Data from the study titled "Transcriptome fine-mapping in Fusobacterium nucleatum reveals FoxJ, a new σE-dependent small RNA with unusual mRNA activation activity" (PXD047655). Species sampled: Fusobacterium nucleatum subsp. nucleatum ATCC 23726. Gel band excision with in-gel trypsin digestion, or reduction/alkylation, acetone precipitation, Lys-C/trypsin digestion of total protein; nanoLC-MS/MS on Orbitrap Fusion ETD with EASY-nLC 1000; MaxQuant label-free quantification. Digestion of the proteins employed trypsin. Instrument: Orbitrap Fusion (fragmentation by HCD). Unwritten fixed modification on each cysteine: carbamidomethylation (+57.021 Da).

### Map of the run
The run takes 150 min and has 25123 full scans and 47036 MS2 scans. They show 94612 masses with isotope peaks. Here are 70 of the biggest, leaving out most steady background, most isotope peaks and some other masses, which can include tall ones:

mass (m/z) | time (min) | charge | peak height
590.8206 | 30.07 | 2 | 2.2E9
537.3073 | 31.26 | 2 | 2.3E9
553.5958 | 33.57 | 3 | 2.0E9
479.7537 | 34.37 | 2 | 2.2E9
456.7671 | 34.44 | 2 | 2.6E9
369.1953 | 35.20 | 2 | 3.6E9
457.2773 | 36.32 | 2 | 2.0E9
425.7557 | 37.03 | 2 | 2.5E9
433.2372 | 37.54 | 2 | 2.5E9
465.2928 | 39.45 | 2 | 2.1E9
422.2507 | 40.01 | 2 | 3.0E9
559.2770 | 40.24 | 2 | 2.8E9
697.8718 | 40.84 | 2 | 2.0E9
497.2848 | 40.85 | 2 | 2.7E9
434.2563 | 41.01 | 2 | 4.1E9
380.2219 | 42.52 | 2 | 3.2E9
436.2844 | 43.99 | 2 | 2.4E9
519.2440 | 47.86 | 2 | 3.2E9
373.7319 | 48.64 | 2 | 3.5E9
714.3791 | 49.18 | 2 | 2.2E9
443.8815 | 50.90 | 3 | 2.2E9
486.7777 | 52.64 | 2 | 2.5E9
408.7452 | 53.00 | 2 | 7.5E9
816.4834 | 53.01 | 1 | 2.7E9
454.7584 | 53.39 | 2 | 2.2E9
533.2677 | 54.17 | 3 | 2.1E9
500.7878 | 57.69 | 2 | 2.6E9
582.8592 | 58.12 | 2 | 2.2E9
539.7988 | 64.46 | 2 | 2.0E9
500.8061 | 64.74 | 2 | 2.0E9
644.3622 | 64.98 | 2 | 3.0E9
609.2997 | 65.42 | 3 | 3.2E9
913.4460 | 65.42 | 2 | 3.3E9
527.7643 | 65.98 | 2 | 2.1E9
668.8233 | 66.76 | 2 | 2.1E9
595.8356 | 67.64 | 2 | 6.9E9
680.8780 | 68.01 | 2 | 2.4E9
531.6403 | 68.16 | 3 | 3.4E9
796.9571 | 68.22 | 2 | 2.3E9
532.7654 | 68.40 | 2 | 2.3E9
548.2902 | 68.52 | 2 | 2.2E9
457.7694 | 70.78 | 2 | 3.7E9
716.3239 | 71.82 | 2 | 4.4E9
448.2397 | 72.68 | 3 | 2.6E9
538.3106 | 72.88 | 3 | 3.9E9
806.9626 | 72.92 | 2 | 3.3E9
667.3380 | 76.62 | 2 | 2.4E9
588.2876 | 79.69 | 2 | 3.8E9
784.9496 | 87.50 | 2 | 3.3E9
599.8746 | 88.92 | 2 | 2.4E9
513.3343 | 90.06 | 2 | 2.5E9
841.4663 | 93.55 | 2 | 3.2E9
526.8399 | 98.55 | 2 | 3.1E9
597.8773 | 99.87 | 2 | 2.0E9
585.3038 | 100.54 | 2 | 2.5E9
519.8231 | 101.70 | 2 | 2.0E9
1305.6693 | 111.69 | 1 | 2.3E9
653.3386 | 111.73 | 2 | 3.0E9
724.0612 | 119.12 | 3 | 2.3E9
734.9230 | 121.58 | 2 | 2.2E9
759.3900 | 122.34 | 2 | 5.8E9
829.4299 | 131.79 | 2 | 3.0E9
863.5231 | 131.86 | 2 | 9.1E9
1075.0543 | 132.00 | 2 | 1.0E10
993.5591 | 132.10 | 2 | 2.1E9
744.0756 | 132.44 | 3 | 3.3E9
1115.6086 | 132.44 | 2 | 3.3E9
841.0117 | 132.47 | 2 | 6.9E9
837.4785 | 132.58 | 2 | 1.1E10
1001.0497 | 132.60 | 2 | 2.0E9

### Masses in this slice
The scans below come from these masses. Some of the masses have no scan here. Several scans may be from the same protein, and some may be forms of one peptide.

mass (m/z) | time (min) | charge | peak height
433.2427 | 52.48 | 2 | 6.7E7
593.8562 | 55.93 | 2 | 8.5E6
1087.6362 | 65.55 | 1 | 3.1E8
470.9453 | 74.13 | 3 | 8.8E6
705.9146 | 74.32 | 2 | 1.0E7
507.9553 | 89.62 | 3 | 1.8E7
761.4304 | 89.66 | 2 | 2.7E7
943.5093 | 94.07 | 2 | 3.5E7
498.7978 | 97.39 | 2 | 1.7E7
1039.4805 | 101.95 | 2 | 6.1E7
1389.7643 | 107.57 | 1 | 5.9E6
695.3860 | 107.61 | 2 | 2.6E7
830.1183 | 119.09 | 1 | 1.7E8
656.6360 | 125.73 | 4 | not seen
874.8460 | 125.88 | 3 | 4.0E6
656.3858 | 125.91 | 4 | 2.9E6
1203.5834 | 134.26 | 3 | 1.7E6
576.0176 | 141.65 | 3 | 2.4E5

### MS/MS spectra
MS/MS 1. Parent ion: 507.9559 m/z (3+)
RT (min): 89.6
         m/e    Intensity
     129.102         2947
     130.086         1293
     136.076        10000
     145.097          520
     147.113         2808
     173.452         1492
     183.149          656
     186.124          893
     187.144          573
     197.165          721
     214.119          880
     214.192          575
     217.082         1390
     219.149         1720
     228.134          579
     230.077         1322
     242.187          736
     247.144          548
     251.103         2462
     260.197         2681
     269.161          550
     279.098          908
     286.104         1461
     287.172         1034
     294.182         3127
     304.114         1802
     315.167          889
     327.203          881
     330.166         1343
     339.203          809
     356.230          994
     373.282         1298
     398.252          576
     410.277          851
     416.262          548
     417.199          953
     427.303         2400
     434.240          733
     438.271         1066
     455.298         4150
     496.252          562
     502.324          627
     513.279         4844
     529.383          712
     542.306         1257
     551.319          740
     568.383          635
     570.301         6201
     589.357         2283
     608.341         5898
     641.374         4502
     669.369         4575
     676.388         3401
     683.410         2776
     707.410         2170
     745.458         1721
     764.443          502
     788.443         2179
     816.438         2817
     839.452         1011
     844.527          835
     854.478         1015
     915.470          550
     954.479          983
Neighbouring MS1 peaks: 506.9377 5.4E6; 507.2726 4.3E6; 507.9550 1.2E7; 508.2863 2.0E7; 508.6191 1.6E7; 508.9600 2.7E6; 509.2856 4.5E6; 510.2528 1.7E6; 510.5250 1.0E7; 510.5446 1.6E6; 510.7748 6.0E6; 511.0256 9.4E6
Fragment matches:
m/z 147.113: y1+
m/z 260.197: y2+
m/z 373.282: y3+
m/z 187.144: y3++
m/z 502.324: y4+
m/z 589.357: y5+
m/z 676.388: y6+
m/z 839.452: y7+
m/z 954.479: y8+
m/z 242.187: b2+
m/z 356.230: b3+
m/z 455.298: b4+
m/z 568.383: b5+
m/z 683.410: b6+
m/z 129.102: y1-H2O+
m/z 130.086: y1-NH3+
m/z 339.203: b3-NH3+
m/z 438.271: b4-NH3+
m/z 219.149: b4-H2O++
m/z 214.192: a2+
m/z 427.303: a4+
m/z 286.104: int SSE-H2O
m/z 304.114: int SSE
m/z 327.203: int INV
m/z 330.166: int SEI
m/z 417.199: int SSEI
m/z 136.076: imm Y
Candidate sequences:
1. KINVLDYSSEILK, 99%
Source protein: Flavin reductase like domain-containing protein (HMPREF0397_0012, D5R9X7)
Probable co-eluting peptide: RLGADGVFVGSGIFK/3 at m/z 508.29, with y2+ 294.182, b4+ 398.252, b5+ 513.279, y5+ 551.319, b6+ 570.301, y6+ 608.341, b7+ 669.369, y7+ 707.410, b8+ 816.438, y8+ 854.478

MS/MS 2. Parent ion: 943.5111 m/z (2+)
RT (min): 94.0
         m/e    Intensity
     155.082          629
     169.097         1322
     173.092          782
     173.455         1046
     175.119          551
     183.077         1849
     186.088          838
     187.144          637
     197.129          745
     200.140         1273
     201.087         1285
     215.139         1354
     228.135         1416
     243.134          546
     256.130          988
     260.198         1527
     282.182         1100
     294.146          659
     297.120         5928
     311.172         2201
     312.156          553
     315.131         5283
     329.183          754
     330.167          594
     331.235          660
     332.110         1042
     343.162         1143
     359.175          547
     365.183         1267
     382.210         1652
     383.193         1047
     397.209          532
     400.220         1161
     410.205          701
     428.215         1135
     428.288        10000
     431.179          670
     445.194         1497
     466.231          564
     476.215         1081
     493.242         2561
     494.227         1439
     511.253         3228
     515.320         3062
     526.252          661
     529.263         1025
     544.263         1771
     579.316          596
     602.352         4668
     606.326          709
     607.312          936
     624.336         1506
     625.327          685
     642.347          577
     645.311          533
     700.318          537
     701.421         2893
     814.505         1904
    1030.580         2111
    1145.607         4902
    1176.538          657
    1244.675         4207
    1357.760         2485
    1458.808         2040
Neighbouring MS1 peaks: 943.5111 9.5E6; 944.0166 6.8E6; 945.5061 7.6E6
Fragment matches:
m/z 260.198: y2+
m/z 331.235: y3+
m/z 428.288: y4+
m/z 515.320: y5+
m/z 602.352: y6+
m/z 701.421: y7+
m/z 814.505: y8+
m/z 1030.580: y10+
m/z 1145.607: y11+
m/z 1244.675: y12+
m/z 1357.760: y13+
m/z 1458.808: y14+
m/z 201.087: b2+
m/z 315.131: b3+
m/z 428.215: b4+
m/z 529.263: b5+
m/z 642.347: b6+
m/z 183.077: b2-H2O+
m/z 297.120: b3-H2O+
m/z 410.205: b4-H2O+
m/z 511.253: b5-H2O+
m/z 624.336: b6-H2O+
m/z 173.092: a2+
m/z 400.220: a4+
m/z 169.097: int PA
m/z 186.088: int AN
m/z 187.144: int LT-CO
m/z 197.129: int LT-H2O
m/z 200.140: int NL-CO
m/z 215.139: int LT
m/z 228.135: int NL
m/z 243.134: int EI
m/z 256.130: int SPA
m/z 282.182: int PAI
m/z 311.172: int NLT-H2O
m/z 312.156: int SEI-H2O
m/z 329.183: int NLT
m/z 330.167: int SEI
m/z 332.110: int DSE
m/z 343.162: int SSPA
m/z 431.179: int VDSE
m/z 445.194: int DSEI
Candidate sequences:
1. EANLTLVDSEIVSSPAIK, 99%
Source protein: Flavin reductase like domain-containing protein (HMPREF0397_0012, D5R9X7)

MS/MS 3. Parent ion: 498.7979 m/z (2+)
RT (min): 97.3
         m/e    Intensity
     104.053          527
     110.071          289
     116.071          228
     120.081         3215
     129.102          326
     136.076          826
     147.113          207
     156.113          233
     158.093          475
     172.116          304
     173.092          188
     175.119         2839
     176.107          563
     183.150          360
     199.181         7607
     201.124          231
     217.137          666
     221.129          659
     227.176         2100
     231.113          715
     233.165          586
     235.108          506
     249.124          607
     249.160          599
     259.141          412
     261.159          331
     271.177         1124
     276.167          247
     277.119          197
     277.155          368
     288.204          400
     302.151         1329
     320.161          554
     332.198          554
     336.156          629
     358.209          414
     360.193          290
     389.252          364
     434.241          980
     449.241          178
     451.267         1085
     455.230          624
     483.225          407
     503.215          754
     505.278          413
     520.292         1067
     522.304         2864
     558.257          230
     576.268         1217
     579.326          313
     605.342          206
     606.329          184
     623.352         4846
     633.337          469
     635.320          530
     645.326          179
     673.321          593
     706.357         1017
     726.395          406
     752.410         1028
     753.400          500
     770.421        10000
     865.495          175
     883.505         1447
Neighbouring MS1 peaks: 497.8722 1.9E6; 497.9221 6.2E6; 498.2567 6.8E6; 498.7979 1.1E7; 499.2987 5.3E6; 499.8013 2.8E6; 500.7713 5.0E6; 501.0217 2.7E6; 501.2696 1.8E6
Fragment matches:
m/z 175.119: y1+
m/z 288.204: y2+
m/z 451.267: y3+
m/z 522.304: y4+
m/z 623.352: y5+
m/z 770.421: y6+
m/z 883.505: y7+
m/z 227.176: b2+
m/z 158.093: y1-NH3+
m/z 271.177: y2-NH3+
m/z 434.241: y3-NH3+
m/z 505.278: y4-NH3+
m/z 605.342: y5-H2O+
m/z 606.329: y5-NH3+
m/z 752.410: y6-H2O+
m/z 753.400: y6-NH3+
m/z 865.495: y7-H2O+
m/z 199.181: a2+
m/z 173.092: int TA
m/z 221.129: int FT-CO
m/z 231.113: int FT-H2O
m/z 233.165: int LF-CO
m/z 235.108: int AY
m/z 249.124: int FT
m/z 249.160: int YI-CO
m/z 261.159: int LF
m/z 277.155: int YI
m/z 302.151: int FTA-H2O
m/z 320.161: int FTA
m/z 336.156: int TAY
m/z 449.241: int TAYI
m/z 483.225: int FTAY
m/z 120.081: imm F
m/z 136.076: imm Y
Candidate sequences:
1. LLFTAYIR, 99%
Source protein: Flavin reductase like domain-containing protein (HMPREF0397_0012, D5R9X7)

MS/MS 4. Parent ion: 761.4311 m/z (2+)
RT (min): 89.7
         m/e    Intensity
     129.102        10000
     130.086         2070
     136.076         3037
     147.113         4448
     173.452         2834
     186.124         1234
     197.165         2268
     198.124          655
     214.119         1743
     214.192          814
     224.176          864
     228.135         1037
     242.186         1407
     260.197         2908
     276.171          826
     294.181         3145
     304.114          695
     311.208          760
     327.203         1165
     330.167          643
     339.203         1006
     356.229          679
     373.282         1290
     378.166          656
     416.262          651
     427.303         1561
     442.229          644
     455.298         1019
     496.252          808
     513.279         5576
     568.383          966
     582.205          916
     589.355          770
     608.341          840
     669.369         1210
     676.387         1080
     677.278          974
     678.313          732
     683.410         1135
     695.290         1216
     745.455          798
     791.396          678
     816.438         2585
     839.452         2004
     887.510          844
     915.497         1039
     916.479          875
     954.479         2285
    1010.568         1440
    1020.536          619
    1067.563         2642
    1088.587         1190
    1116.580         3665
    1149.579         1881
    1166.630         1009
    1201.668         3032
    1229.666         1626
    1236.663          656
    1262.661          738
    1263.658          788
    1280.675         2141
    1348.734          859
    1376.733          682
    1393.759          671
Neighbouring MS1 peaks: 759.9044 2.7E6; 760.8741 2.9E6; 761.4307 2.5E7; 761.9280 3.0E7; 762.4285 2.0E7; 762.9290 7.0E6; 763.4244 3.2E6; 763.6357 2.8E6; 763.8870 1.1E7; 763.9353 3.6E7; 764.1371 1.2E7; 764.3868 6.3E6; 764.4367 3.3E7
The same neutral mass as scan 1, in a different charge state and at about the same time. The peaks in common include scan 1's b6+, y1+, y2+, y3+, y5+, y6+, y7+ and y8+.
Fragment matches:
m/z 147.113: y1+
m/z 260.197: y2+
m/z 373.282: y3+
m/z 589.355: y5+
m/z 676.387: y6+
m/z 839.452: y7+
m/z 954.479: y8+
m/z 1067.563: y9+
m/z 1166.630: y10+
m/z 1280.675: y11+
m/z 1393.759: y12+
m/z 242.186: b2+
m/z 356.229: b3+
m/z 455.298: b4+
m/z 568.383: b5+
m/z 683.410: b6+
m/z 1020.536: b9+
m/z 1149.579: b10+
m/z 1262.661: b11+
m/z 129.102: y1-H2O+
m/z 130.086: y1-NH3+
m/z 1263.658: y11-NH3+
m/z 1376.733: y12-NH3+
m/z 224.176: b2-H2O+
m/z 339.203: b3-NH3+
m/z 915.497: b8-H2O+
m/z 916.479: b8-NH3+
m/z 214.192: a2+
m/z 427.303: a4+
m/z 186.124: int NV-CO
m/z 214.119: int NV
m/z 228.135: int IN
m/z 304.114: int SSE
m/z 327.203: int INV
m/z 330.167: int SEI
m/z 442.229: int NVLD
m/z 136.076: imm Y
Candidate sequences:
1. KINVLDYSSEILK, 99%
Source protein: Flavin reductase like domain-containing protein (HMPREF0397_0012, D5R9X7)

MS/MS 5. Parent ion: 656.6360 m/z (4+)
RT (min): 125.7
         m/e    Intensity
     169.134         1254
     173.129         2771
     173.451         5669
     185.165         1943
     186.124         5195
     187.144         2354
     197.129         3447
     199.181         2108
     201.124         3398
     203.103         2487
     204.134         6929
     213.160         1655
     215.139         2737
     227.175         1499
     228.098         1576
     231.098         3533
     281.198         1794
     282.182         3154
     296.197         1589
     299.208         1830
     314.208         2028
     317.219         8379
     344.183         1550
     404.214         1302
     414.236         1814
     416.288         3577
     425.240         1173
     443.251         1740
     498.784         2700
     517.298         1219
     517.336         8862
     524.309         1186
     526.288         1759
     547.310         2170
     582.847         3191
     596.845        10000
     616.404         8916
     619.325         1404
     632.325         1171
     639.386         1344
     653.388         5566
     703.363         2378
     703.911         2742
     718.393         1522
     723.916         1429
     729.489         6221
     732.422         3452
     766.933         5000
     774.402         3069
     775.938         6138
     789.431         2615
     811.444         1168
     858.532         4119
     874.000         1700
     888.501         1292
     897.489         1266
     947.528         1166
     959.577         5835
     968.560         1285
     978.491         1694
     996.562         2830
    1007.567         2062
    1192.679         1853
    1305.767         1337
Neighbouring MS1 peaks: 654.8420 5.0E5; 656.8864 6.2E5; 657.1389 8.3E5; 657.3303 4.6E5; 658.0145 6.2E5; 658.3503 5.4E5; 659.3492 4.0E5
Fragment matches:
m/z 204.134: y2+
m/z 317.219: y3+
m/z 416.288: y4+
m/z 517.336: y5+
m/z 616.404: y6+
m/z 729.489: y7+
m/z 858.532: y8+
m/z 959.577: y9+
m/z 186.124: b2+
m/z 299.208: b3+
m/z 414.236: b4+
m/z 897.489: b9+
m/z 996.562: b10+
m/z 498.784: b10++
m/z 547.310: b11++
m/z 1192.679: b12+
m/z 596.845: b12++
m/z 1305.767: b13+
m/z 653.388: b13++
m/z 703.911: b14++
m/z 732.422: b15++
m/z 775.938: b16++
m/z 947.528: b19++
m/z 281.198: b3-H2O+
m/z 282.182: b3-NH3+
m/z 766.933: b16-H2O++
m/z 874.000: b18-H2O++
m/z 968.560: a10+
m/z 169.134: int VP-CO
m/z 173.129: int SI-CO
m/z 185.165: int VI-CO
m/z 187.144: int IT-CO
m/z 197.129: int VP
m/z 201.124: int SI
m/z 203.103: int TE-CO
m/z 213.160: int VI
m/z 215.139: int IT
m/z 231.098: int TE
m/z 296.197: int VPV
m/z 314.208: int VIT
m/z 344.183: int ITE
m/z 443.251: int TELV
Candidate sequences:
1. GKLDGAAQRVPVITGSITELVTVLGK with an M+1 precursor, 99%
Source protein: Glyceraldehyde-3-phosphate dehydrogenase (gap, D5RAR0)

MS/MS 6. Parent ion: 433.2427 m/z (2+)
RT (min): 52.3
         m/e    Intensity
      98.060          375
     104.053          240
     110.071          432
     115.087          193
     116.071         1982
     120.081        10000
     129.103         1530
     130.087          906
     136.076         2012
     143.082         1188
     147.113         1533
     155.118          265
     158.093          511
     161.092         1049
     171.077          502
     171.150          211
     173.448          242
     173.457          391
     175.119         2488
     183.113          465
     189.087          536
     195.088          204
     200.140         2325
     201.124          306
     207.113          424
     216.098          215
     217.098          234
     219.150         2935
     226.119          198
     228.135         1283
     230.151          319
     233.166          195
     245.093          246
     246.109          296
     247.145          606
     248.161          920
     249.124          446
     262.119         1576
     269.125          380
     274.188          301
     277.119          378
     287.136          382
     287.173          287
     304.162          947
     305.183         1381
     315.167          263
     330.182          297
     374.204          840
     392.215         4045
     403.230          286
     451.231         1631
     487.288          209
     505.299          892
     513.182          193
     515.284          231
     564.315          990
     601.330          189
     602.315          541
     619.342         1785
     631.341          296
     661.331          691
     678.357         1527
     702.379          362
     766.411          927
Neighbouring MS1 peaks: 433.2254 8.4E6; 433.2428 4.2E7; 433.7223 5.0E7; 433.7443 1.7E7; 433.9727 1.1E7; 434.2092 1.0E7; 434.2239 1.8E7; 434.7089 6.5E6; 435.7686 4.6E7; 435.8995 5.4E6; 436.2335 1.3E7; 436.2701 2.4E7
Fragment matches:
m/z 147.113: y1+
m/z 248.161: y2+
m/z 305.183: y3+
m/z 392.215: y4+
m/z 505.299: y5+
m/z 619.342: y6+
m/z 766.411: y7+
m/z 247.145: b2+
m/z 129.103: y1-H2O+
m/z 130.087: y1-NH3+
m/z 230.151: y2-H2O+
m/z 287.173: y3-H2O+
m/z 374.204: y4-H2O+
m/z 487.288: y5-H2O+
m/z 601.330: y6-H2O+
m/z 602.315: y6-NH3+
m/z 219.150: a2+
m/z 183.113: int IS-H2O
m/z 200.140: int NI-CO
m/z 201.124: int IS
m/z 228.135: int NI
m/z 246.109: int SGT
m/z 262.119: int FN
m/z 315.167: int NIS
m/z 120.081: imm F
Candidate sequences:
1. VFNISGTK, 99%
Source protein: Flavin reductase like domain-containing protein (HMPREF0397_0012, D5R9X7)

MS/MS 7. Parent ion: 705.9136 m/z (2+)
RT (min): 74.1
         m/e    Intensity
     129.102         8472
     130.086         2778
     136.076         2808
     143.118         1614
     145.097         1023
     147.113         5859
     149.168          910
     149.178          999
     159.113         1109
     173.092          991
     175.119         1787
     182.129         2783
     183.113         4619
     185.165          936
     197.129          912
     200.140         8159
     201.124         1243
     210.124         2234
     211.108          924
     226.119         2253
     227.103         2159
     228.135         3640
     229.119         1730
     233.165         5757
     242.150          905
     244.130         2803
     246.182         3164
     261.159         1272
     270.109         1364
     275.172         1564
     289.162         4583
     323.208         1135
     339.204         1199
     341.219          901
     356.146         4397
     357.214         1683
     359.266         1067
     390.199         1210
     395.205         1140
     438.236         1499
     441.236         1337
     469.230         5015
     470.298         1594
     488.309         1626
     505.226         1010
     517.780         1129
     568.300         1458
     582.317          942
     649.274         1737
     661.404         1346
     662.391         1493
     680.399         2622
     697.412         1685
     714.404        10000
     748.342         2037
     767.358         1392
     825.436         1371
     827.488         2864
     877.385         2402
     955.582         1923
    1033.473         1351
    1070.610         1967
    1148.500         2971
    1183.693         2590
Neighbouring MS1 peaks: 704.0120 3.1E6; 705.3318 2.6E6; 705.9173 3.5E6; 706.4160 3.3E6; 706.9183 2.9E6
Fragment matches:
m/z 147.113: y1+
m/z 246.182: y2+
m/z 359.266: y3+
m/z 488.309: y4+
m/z 714.404: y6+
m/z 827.488: y7+
m/z 955.582: y8+
m/z 1070.610: y9+
m/z 1183.693: y10+
m/z 228.135: b2+
m/z 341.219: b3+
m/z 129.102: y1-H2O+
m/z 130.086: y1-NH3+
m/z 470.298: y4-H2O+
m/z 210.124: b2-H2O+
m/z 211.108: b2-NH3+
m/z 323.208: b3-H2O+
m/z 438.236: b4-H2O+
m/z 680.399: b6-NH3+
m/z 517.780: b9-H2O++
m/z 200.140: a2+
m/z 356.146: int PEE
m/z 357.214: int LDK
m/z 469.230: int LPEE
m/z 568.300: int PEEIV
Candidate sequences:
1. QVLDKLPEEIVK, 99%
Source protein: Flavin reductase like domain-containing protein (HMPREF0397_0012, D5R9X7)
Probable co-eluting peptide: FLNGVEVNMDNR/2 at m/z 704.34, with y1+ 175.119, b2+ 261.159, y2+ 289.162, y5+ 649.274, y6+ 748.342, y7+ 877.385, y9+ 1033.473

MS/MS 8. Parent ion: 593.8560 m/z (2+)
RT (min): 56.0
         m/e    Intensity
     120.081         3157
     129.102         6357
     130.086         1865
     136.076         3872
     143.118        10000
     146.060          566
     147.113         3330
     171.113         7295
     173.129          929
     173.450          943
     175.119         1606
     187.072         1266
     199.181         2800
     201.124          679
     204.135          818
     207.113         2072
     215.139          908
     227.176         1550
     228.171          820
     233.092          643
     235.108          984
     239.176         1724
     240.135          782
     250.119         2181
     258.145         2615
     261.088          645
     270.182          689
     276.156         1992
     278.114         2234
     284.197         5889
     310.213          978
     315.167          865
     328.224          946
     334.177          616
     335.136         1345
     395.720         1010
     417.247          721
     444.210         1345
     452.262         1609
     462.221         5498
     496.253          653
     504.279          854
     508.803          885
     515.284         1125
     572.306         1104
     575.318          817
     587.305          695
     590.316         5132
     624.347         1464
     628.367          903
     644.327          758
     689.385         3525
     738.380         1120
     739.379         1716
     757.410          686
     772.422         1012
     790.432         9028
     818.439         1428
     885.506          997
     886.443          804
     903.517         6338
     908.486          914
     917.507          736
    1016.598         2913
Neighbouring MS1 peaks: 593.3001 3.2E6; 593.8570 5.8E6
Fragment matches:
m/z 147.113: y1+
m/z 276.156: y2+
m/z 462.221: y4+
m/z 590.316: y5+
m/z 689.385: y6+
m/z 790.432: y7+
m/z 395.720: y7++
m/z 903.517: y8+
m/z 452.262: y8++
m/z 1016.598: y9+
m/z 508.803: y9++
m/z 171.113: b2+
m/z 284.197: b3+
m/z 129.102: y1-H2O+
m/z 130.086: y1-NH3+
m/z 258.145: y2-H2O+
m/z 444.210: y4-H2O+
m/z 572.306: y5-H2O+
m/z 772.422: y7-H2O+
m/z 885.506: y8-H2O+
m/z 143.118: a2+
m/z 173.129: int TV-CO
m/z 187.072: int GE
m/z 199.181: int IL-CO
m/z 201.124: int TV
m/z 215.139: int LT
m/z 227.176: int IL
m/z 228.171: int VK
m/z 310.213: int LLT-H2O
m/z 315.167: int KGE
m/z 328.224: int LLT
Candidate sequences:
1. GILLTVKGEEK, 99%
Source protein: Flavin reductase like domain-containing protein (HMPREF0397_0012, D5R9X7)

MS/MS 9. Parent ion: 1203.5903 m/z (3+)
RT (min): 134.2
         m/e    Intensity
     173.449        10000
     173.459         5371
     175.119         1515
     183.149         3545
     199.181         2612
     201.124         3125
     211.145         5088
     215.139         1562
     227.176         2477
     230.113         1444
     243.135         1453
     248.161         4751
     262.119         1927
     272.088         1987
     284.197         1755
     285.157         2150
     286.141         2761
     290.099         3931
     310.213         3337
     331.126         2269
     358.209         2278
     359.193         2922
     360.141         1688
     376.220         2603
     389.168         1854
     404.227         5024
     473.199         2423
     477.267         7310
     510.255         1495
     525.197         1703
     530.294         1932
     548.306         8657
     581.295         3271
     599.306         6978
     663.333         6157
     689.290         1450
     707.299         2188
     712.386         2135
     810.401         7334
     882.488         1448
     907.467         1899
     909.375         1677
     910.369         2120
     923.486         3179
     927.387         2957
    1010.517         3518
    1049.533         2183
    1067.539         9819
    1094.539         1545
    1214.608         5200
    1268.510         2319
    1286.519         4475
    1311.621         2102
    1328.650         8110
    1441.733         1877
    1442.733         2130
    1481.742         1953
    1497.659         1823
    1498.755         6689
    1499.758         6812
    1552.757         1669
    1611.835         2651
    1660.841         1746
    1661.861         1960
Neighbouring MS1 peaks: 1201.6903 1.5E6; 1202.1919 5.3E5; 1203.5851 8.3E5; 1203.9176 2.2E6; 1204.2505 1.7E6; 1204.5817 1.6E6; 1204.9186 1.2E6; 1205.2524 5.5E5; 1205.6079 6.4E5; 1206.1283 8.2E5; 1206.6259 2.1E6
Fragment matches:
m/z 248.161: y2+
m/z 376.220: y3+
m/z 477.267: y4+
m/z 548.306: y5+
m/z 663.333: y6+
m/z 810.401: y7+
m/z 923.486: y8+
m/z 1010.517: y9+
m/z 1067.539: y10+
m/z 1214.608: y11+
m/z 1328.650: y12+
m/z 1441.733: y13+
m/z 1498.755: y14+
m/z 1611.835: y15+
m/z 230.113: b3+
m/z 473.199: b5+
m/z 707.299: b7+
m/z 927.387: b9+
m/z 1286.519: b12+
m/z 358.209: y3-H2O+
m/z 359.193: y3-NH3+
m/z 530.294: y5-H2O+
m/z 1049.533: y10-H2O+
m/z 1311.621: y12-NH3+
m/z 1481.742: y14-NH3+
m/z 689.290: b7-H2O+
m/z 909.375: b9-H2O+
m/z 1268.510: b12-H2O+
m/z 183.149: int PL-CO
m/z 199.181: int II-CO
m/z 201.124: int SL
m/z 211.145: int PL
m/z 227.176: int II
m/z 262.119: int NF
m/z 272.088: int SSD-H2O
m/z 284.197: int IIG
m/z 285.157: int GIN
m/z 290.099: int SSD
m/z 310.213: int PLV
m/z 331.126: int SNE
m/z 360.141: int TEE
m/z 389.168: int VSSD
m/z 599.306: int PLVSSD
m/z 1442.733: y13+ isotope
m/z 1499.758: y14+ isotope
Candidate sequences:
1. AASNESFGYTEEPLVSSDIIGINFGSLFDATQTK, 90%
Source protein: Glyceraldehyde-3-phosphate dehydrogenase (gap, D5RAR0)

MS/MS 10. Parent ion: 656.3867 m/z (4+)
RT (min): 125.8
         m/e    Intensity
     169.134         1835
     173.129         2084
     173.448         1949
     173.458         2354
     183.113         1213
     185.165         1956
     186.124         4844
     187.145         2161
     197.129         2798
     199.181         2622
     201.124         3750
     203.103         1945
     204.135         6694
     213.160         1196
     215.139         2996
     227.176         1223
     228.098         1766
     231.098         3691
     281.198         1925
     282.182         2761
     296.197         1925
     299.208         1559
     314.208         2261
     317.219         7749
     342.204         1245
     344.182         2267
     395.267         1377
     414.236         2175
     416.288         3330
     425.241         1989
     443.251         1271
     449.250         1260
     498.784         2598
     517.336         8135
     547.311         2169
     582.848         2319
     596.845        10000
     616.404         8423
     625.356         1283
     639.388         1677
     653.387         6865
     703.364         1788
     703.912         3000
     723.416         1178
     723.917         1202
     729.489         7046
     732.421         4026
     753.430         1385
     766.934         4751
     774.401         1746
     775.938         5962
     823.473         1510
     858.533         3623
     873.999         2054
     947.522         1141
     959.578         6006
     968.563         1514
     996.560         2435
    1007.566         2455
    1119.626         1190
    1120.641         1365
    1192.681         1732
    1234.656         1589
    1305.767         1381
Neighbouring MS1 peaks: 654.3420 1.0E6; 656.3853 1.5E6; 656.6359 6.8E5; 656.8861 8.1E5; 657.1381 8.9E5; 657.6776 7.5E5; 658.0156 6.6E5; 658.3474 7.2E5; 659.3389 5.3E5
Fragment matches:
m/z 204.135: y2+
m/z 317.219: y3+
m/z 416.288: y4+
m/z 517.336: y5+
m/z 616.404: y6+
m/z 729.489: y7+
m/z 858.533: y8+
m/z 959.578: y9+
m/z 186.124: b2+
m/z 299.208: b3+
m/z 414.236: b4+
m/z 449.250: b9++
m/z 996.560: b10+
m/z 498.784: b10++
m/z 547.311: b11++
m/z 1192.681: b12+
m/z 596.845: b12++
m/z 1305.767: b13+
m/z 653.387: b13++
m/z 703.912: b14++
m/z 732.421: b15++
m/z 775.938: b16++
m/z 947.522: b19++
m/z 281.198: b3-H2O+
m/z 282.182: b3-NH3+
m/z 723.416: b15-H2O++
m/z 766.934: b16-H2O++
m/z 823.473: b17-H2O++
m/z 873.999: b18-H2O++
m/z 968.563: a10+
m/z 169.134: int VP-CO
m/z 173.129: int SI-CO
m/z 183.113: int SI-H2O
m/z 185.165: int VI-CO
m/z 187.145: int IT-CO
m/z 197.129: int VP
m/z 201.124: int SI
m/z 203.103: int TE-CO
m/z 213.160: int VI
m/z 215.139: int IT
m/z 231.098: int TE
m/z 296.197: int VPV
m/z 314.208: int VIT
m/z 342.204: int ELV
m/z 344.182: int ITE
m/z 443.251: int TELV
m/z 723.917: b15-H2O++ isotope
Candidate sequences:
1. GKLDGAAQRVPVITGSITELVTVLGK, 99%
Source protein: Glyceraldehyde-3-phosphate dehydrogenase (gap, D5RAR0)

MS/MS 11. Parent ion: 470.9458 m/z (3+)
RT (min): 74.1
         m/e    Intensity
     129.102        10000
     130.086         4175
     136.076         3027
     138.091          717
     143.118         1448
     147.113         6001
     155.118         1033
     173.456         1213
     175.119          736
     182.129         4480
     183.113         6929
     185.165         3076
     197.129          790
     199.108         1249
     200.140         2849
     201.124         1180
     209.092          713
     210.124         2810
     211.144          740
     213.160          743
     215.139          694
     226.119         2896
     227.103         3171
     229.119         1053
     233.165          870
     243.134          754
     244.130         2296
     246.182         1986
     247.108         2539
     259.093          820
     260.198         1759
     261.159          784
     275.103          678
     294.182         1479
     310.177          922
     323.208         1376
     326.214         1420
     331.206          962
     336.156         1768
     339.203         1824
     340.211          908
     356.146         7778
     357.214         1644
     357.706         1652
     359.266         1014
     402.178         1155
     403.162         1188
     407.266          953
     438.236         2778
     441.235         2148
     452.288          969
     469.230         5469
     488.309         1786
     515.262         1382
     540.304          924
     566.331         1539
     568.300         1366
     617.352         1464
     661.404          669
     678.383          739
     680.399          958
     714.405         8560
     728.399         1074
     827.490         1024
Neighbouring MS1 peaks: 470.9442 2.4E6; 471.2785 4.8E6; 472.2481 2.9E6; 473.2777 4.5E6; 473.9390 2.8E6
Same neutral mass as scan 7, at another charge and at about the same time. Shared peaks include scan 7's y1+, y2+, y3+, y4+, y6+ and y7+.
Fragment matches:
m/z 147.113: y1+
m/z 246.182: y2+
m/z 359.266: y3+
m/z 488.309: y4+
m/z 617.352: y5+
m/z 714.405: y6+
m/z 357.706: y6++
m/z 827.490: y7+
m/z 129.102: y1-H2O+
m/z 130.086: y1-NH3+
m/z 210.124: b2-H2O+
m/z 323.208: b3-H2O+
m/z 438.236: b4-H2O+
m/z 566.331: b5-H2O+
m/z 680.399: b6-NH3+
m/z 340.211: b6-H2O++
m/z 200.140: a2+
m/z 356.146: int PEE
m/z 357.214: int LDK
m/z 469.230: int LPEE
m/z 568.300: int PEEIV
Candidate sequences:
1. QVLDKLPEEIVK, 99%
Source protein: Flavin reductase like domain-containing protein (HMPREF0397_0012, D5R9X7)

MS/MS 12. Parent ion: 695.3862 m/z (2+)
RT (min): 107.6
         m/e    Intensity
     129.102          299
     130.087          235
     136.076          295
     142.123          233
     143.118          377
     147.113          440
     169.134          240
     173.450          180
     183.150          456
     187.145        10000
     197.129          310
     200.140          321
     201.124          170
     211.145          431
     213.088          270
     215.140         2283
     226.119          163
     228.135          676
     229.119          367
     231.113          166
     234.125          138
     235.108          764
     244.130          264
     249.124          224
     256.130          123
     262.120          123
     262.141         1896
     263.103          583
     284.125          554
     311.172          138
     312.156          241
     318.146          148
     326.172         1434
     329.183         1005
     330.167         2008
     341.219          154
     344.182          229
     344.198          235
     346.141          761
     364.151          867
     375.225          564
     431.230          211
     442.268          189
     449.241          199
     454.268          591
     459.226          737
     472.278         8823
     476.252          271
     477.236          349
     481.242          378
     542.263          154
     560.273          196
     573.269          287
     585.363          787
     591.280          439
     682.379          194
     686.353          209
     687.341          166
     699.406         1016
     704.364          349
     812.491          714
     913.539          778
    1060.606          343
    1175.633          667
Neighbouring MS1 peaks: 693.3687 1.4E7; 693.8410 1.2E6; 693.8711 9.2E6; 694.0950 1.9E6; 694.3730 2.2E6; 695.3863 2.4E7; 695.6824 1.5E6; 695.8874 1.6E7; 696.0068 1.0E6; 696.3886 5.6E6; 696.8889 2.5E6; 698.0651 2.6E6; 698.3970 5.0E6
Fragment matches:
m/z 147.113: y1+
m/z 262.141: y2+
m/z 375.225: y3+
m/z 472.278: y4+
m/z 585.363: y5+
m/z 699.406: y6+
m/z 812.491: y7+
m/z 913.539: y8+
m/z 1060.606: y9+
m/z 1175.633: y10+
m/z 215.140: b2+
m/z 330.167: b3+
m/z 477.236: b4+
m/z 129.102: y1-H2O+
m/z 130.087: y1-NH3+
m/z 244.130: y2-H2O+
m/z 454.268: y4-H2O+
m/z 682.379: y6-NH3+
m/z 197.129: b2-H2O+
m/z 312.156: b3-H2O+
m/z 459.226: b4-H2O+
m/z 560.273: b5-H2O+
m/z 187.145: a2+
m/z 449.241: a4+
m/z 183.150: int IP-CO
m/z 200.140: int IN-CO
m/z 201.124: int LD-CO
m/z 211.145: int IP
m/z 228.135: int IN
m/z 229.119: int LD
m/z 231.113: int FT-H2O
m/z 235.108: int DF-CO
m/z 249.124: int FT
m/z 263.103: int DF
m/z 311.172: int TIN-H2O
m/z 326.172: int PLD
m/z 329.183: int TIN
m/z 341.219: int INI
m/z 346.141: int DFT-H2O
m/z 364.151: int DFT
m/z 442.268: int TINI
m/z 476.252: int FTIN
Candidate sequences:
1. TLDFTINIPLDK, 99%
Source protein: Flavin reductase like domain-containing protein (HMPREF0397_0012, D5R9X7)

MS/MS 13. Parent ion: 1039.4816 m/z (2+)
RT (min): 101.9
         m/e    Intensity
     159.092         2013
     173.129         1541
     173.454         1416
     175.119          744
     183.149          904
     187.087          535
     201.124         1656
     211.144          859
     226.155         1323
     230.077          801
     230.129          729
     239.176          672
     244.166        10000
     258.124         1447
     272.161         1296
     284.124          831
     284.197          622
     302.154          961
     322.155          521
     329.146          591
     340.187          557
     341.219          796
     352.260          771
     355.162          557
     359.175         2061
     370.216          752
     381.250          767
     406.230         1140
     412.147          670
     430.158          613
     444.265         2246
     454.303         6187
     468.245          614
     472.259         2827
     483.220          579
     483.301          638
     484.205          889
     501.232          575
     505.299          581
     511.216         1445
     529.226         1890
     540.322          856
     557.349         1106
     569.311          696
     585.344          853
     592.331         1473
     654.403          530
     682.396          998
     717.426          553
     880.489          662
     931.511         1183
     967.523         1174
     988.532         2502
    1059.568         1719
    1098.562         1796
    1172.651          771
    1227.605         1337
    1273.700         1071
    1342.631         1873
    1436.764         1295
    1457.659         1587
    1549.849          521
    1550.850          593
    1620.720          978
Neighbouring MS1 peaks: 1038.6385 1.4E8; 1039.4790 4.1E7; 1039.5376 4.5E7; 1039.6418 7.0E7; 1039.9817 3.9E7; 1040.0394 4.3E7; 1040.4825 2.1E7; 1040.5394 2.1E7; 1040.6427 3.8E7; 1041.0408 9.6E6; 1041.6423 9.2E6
Fragment matches:
m/z 175.119: y1+
m/z 717.426: y6+
m/z 880.489: y7+
m/z 967.523: y8+
m/z 1098.562: y9+
m/z 1227.605: y10+
m/z 1342.631: y11+
m/z 1457.659: y12+
m/z 1620.720: y13+
m/z 201.124: b2+
m/z 272.161: b3+
m/z 173.129: a2+
m/z 244.166: a3+
m/z 159.092: imm W
Candidate sequences:
1. TVAWYDN[Deamidated]EMSYTSQLIR, 99%
Source protein: Glyceraldehyde-3-phosphate dehydrogenase (gap, D5RAR0)

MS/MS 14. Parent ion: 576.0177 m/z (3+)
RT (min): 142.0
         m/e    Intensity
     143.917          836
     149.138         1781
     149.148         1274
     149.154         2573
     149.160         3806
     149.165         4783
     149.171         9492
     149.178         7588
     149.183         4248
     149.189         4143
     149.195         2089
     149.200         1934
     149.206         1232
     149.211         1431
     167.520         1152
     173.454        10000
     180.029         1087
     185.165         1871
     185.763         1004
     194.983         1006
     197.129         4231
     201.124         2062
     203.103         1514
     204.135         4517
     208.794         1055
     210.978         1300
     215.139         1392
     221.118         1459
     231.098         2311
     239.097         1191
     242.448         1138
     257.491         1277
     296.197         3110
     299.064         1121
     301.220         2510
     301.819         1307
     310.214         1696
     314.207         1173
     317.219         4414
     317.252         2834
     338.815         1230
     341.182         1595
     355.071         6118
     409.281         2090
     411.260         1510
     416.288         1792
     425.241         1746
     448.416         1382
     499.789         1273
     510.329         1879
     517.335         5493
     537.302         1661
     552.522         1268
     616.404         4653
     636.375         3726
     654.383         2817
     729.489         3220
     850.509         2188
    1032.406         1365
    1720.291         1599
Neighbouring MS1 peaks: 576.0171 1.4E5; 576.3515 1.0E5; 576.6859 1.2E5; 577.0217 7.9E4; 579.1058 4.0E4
Relative to scan 10, the neutral mass is about 896.49 Da lighter. Recurring here: that scan's y2+, y3+, y4+, y5+, y6+ and y7+. Shifted by that mass: scan 10's b12+ to 296.197 (b3+ here), b13+ to 409.281 (b4+ here).
Fragment matches:
m/z 204.135: y2+
m/z 317.219: y3+
m/z 416.288: y4+
m/z 517.335: y5+
m/z 616.404: y6+
m/z 729.489: y7+
m/z 197.129: b2+
m/z 296.197: b3+
m/z 409.281: b4+
m/z 510.329: b5+
m/z 654.383: b7+
m/z 636.375: b7-H2O+
m/z 850.509: b9-H2O+
m/z 310.214: int PVI
m/z 314.207: int VIT
m/z 411.260: int PVIT
Candidate sequences:
1. VPVITGSITELVTVLGK, 99%
Source protein: Glyceraldehyde-3-phosphate dehydrogenase (gap, D5RAR0)

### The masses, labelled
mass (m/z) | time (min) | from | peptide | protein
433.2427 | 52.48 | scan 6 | VFNISGTK | Flavin reductase like domain-containing protein (D5R9X7)
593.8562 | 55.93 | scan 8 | GILLTVKGEEK | Flavin reductase like domain-containing protein (D5R9X7)
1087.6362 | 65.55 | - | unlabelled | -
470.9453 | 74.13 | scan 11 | QVLDKLPEEIVK | Flavin reductase like domain-containing protein (D5R9X7)
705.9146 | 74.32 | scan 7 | QVLDKLPEEIVK | Flavin reductase like domain-containing protein (D5R9X7)
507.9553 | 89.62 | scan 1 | KINVLDYSSEILK | Flavin reductase like domain-containing protein (D5R9X7)
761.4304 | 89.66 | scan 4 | KINVLDYSSEILK | Flavin reductase like domain-containing protein (D5R9X7)
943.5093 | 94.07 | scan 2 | EANLTLVDSEIVSSPAIK | Flavin reductase like domain-containing protein (D5R9X7)
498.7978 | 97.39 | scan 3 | LLFTAYIR | Flavin reductase like domain-containing protein (D5R9X7)
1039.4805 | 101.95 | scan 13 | TVAWYDN[Deamidated]EMSYTSQLIR | gap
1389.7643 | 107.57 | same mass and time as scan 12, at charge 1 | TLDFTINIPLDK | Flavin reductase like domain-containing protein (D5R9X7)
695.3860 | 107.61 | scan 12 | TLDFTINIPLDK | Flavin reductase like domain-containing protein (D5R9X7)
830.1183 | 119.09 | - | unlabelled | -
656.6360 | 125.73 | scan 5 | GKLDGAAQRVPVITGSITELVTVLGK with an M+1 precursor | gap
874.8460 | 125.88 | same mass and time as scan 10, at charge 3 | GKLDGAAQRVPVITGSITELVTVLGK | gap
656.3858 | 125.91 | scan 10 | GKLDGAAQRVPVITGSITELVTVLGK | gap
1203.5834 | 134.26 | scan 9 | AASNESFGYTEEPLVSSDIIGINFGSLFDATQTK | gap
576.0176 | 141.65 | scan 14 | VPVITGSITELVTVLGK | gap

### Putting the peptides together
- Scans 1, 2, 3, 4, 6, 7, 8, 11 and 12: 7 peptides of Flavin reductase like domain-containing protein (HMPREF0397_0012, D5R9X7). These scans cover residues 5-17, 22-32, 50-57, 69-80, 85-92, 102-119 and 135-146 of its 180 residues.
- Scans 5, 9, 10, 13 and 14: 4 peptides of Glyceraldehyde-3-phosphate dehydrogenase (gap, D5RAR0). These scans cover residues 226-251, 264-297 and 309-325 of its 335 residues.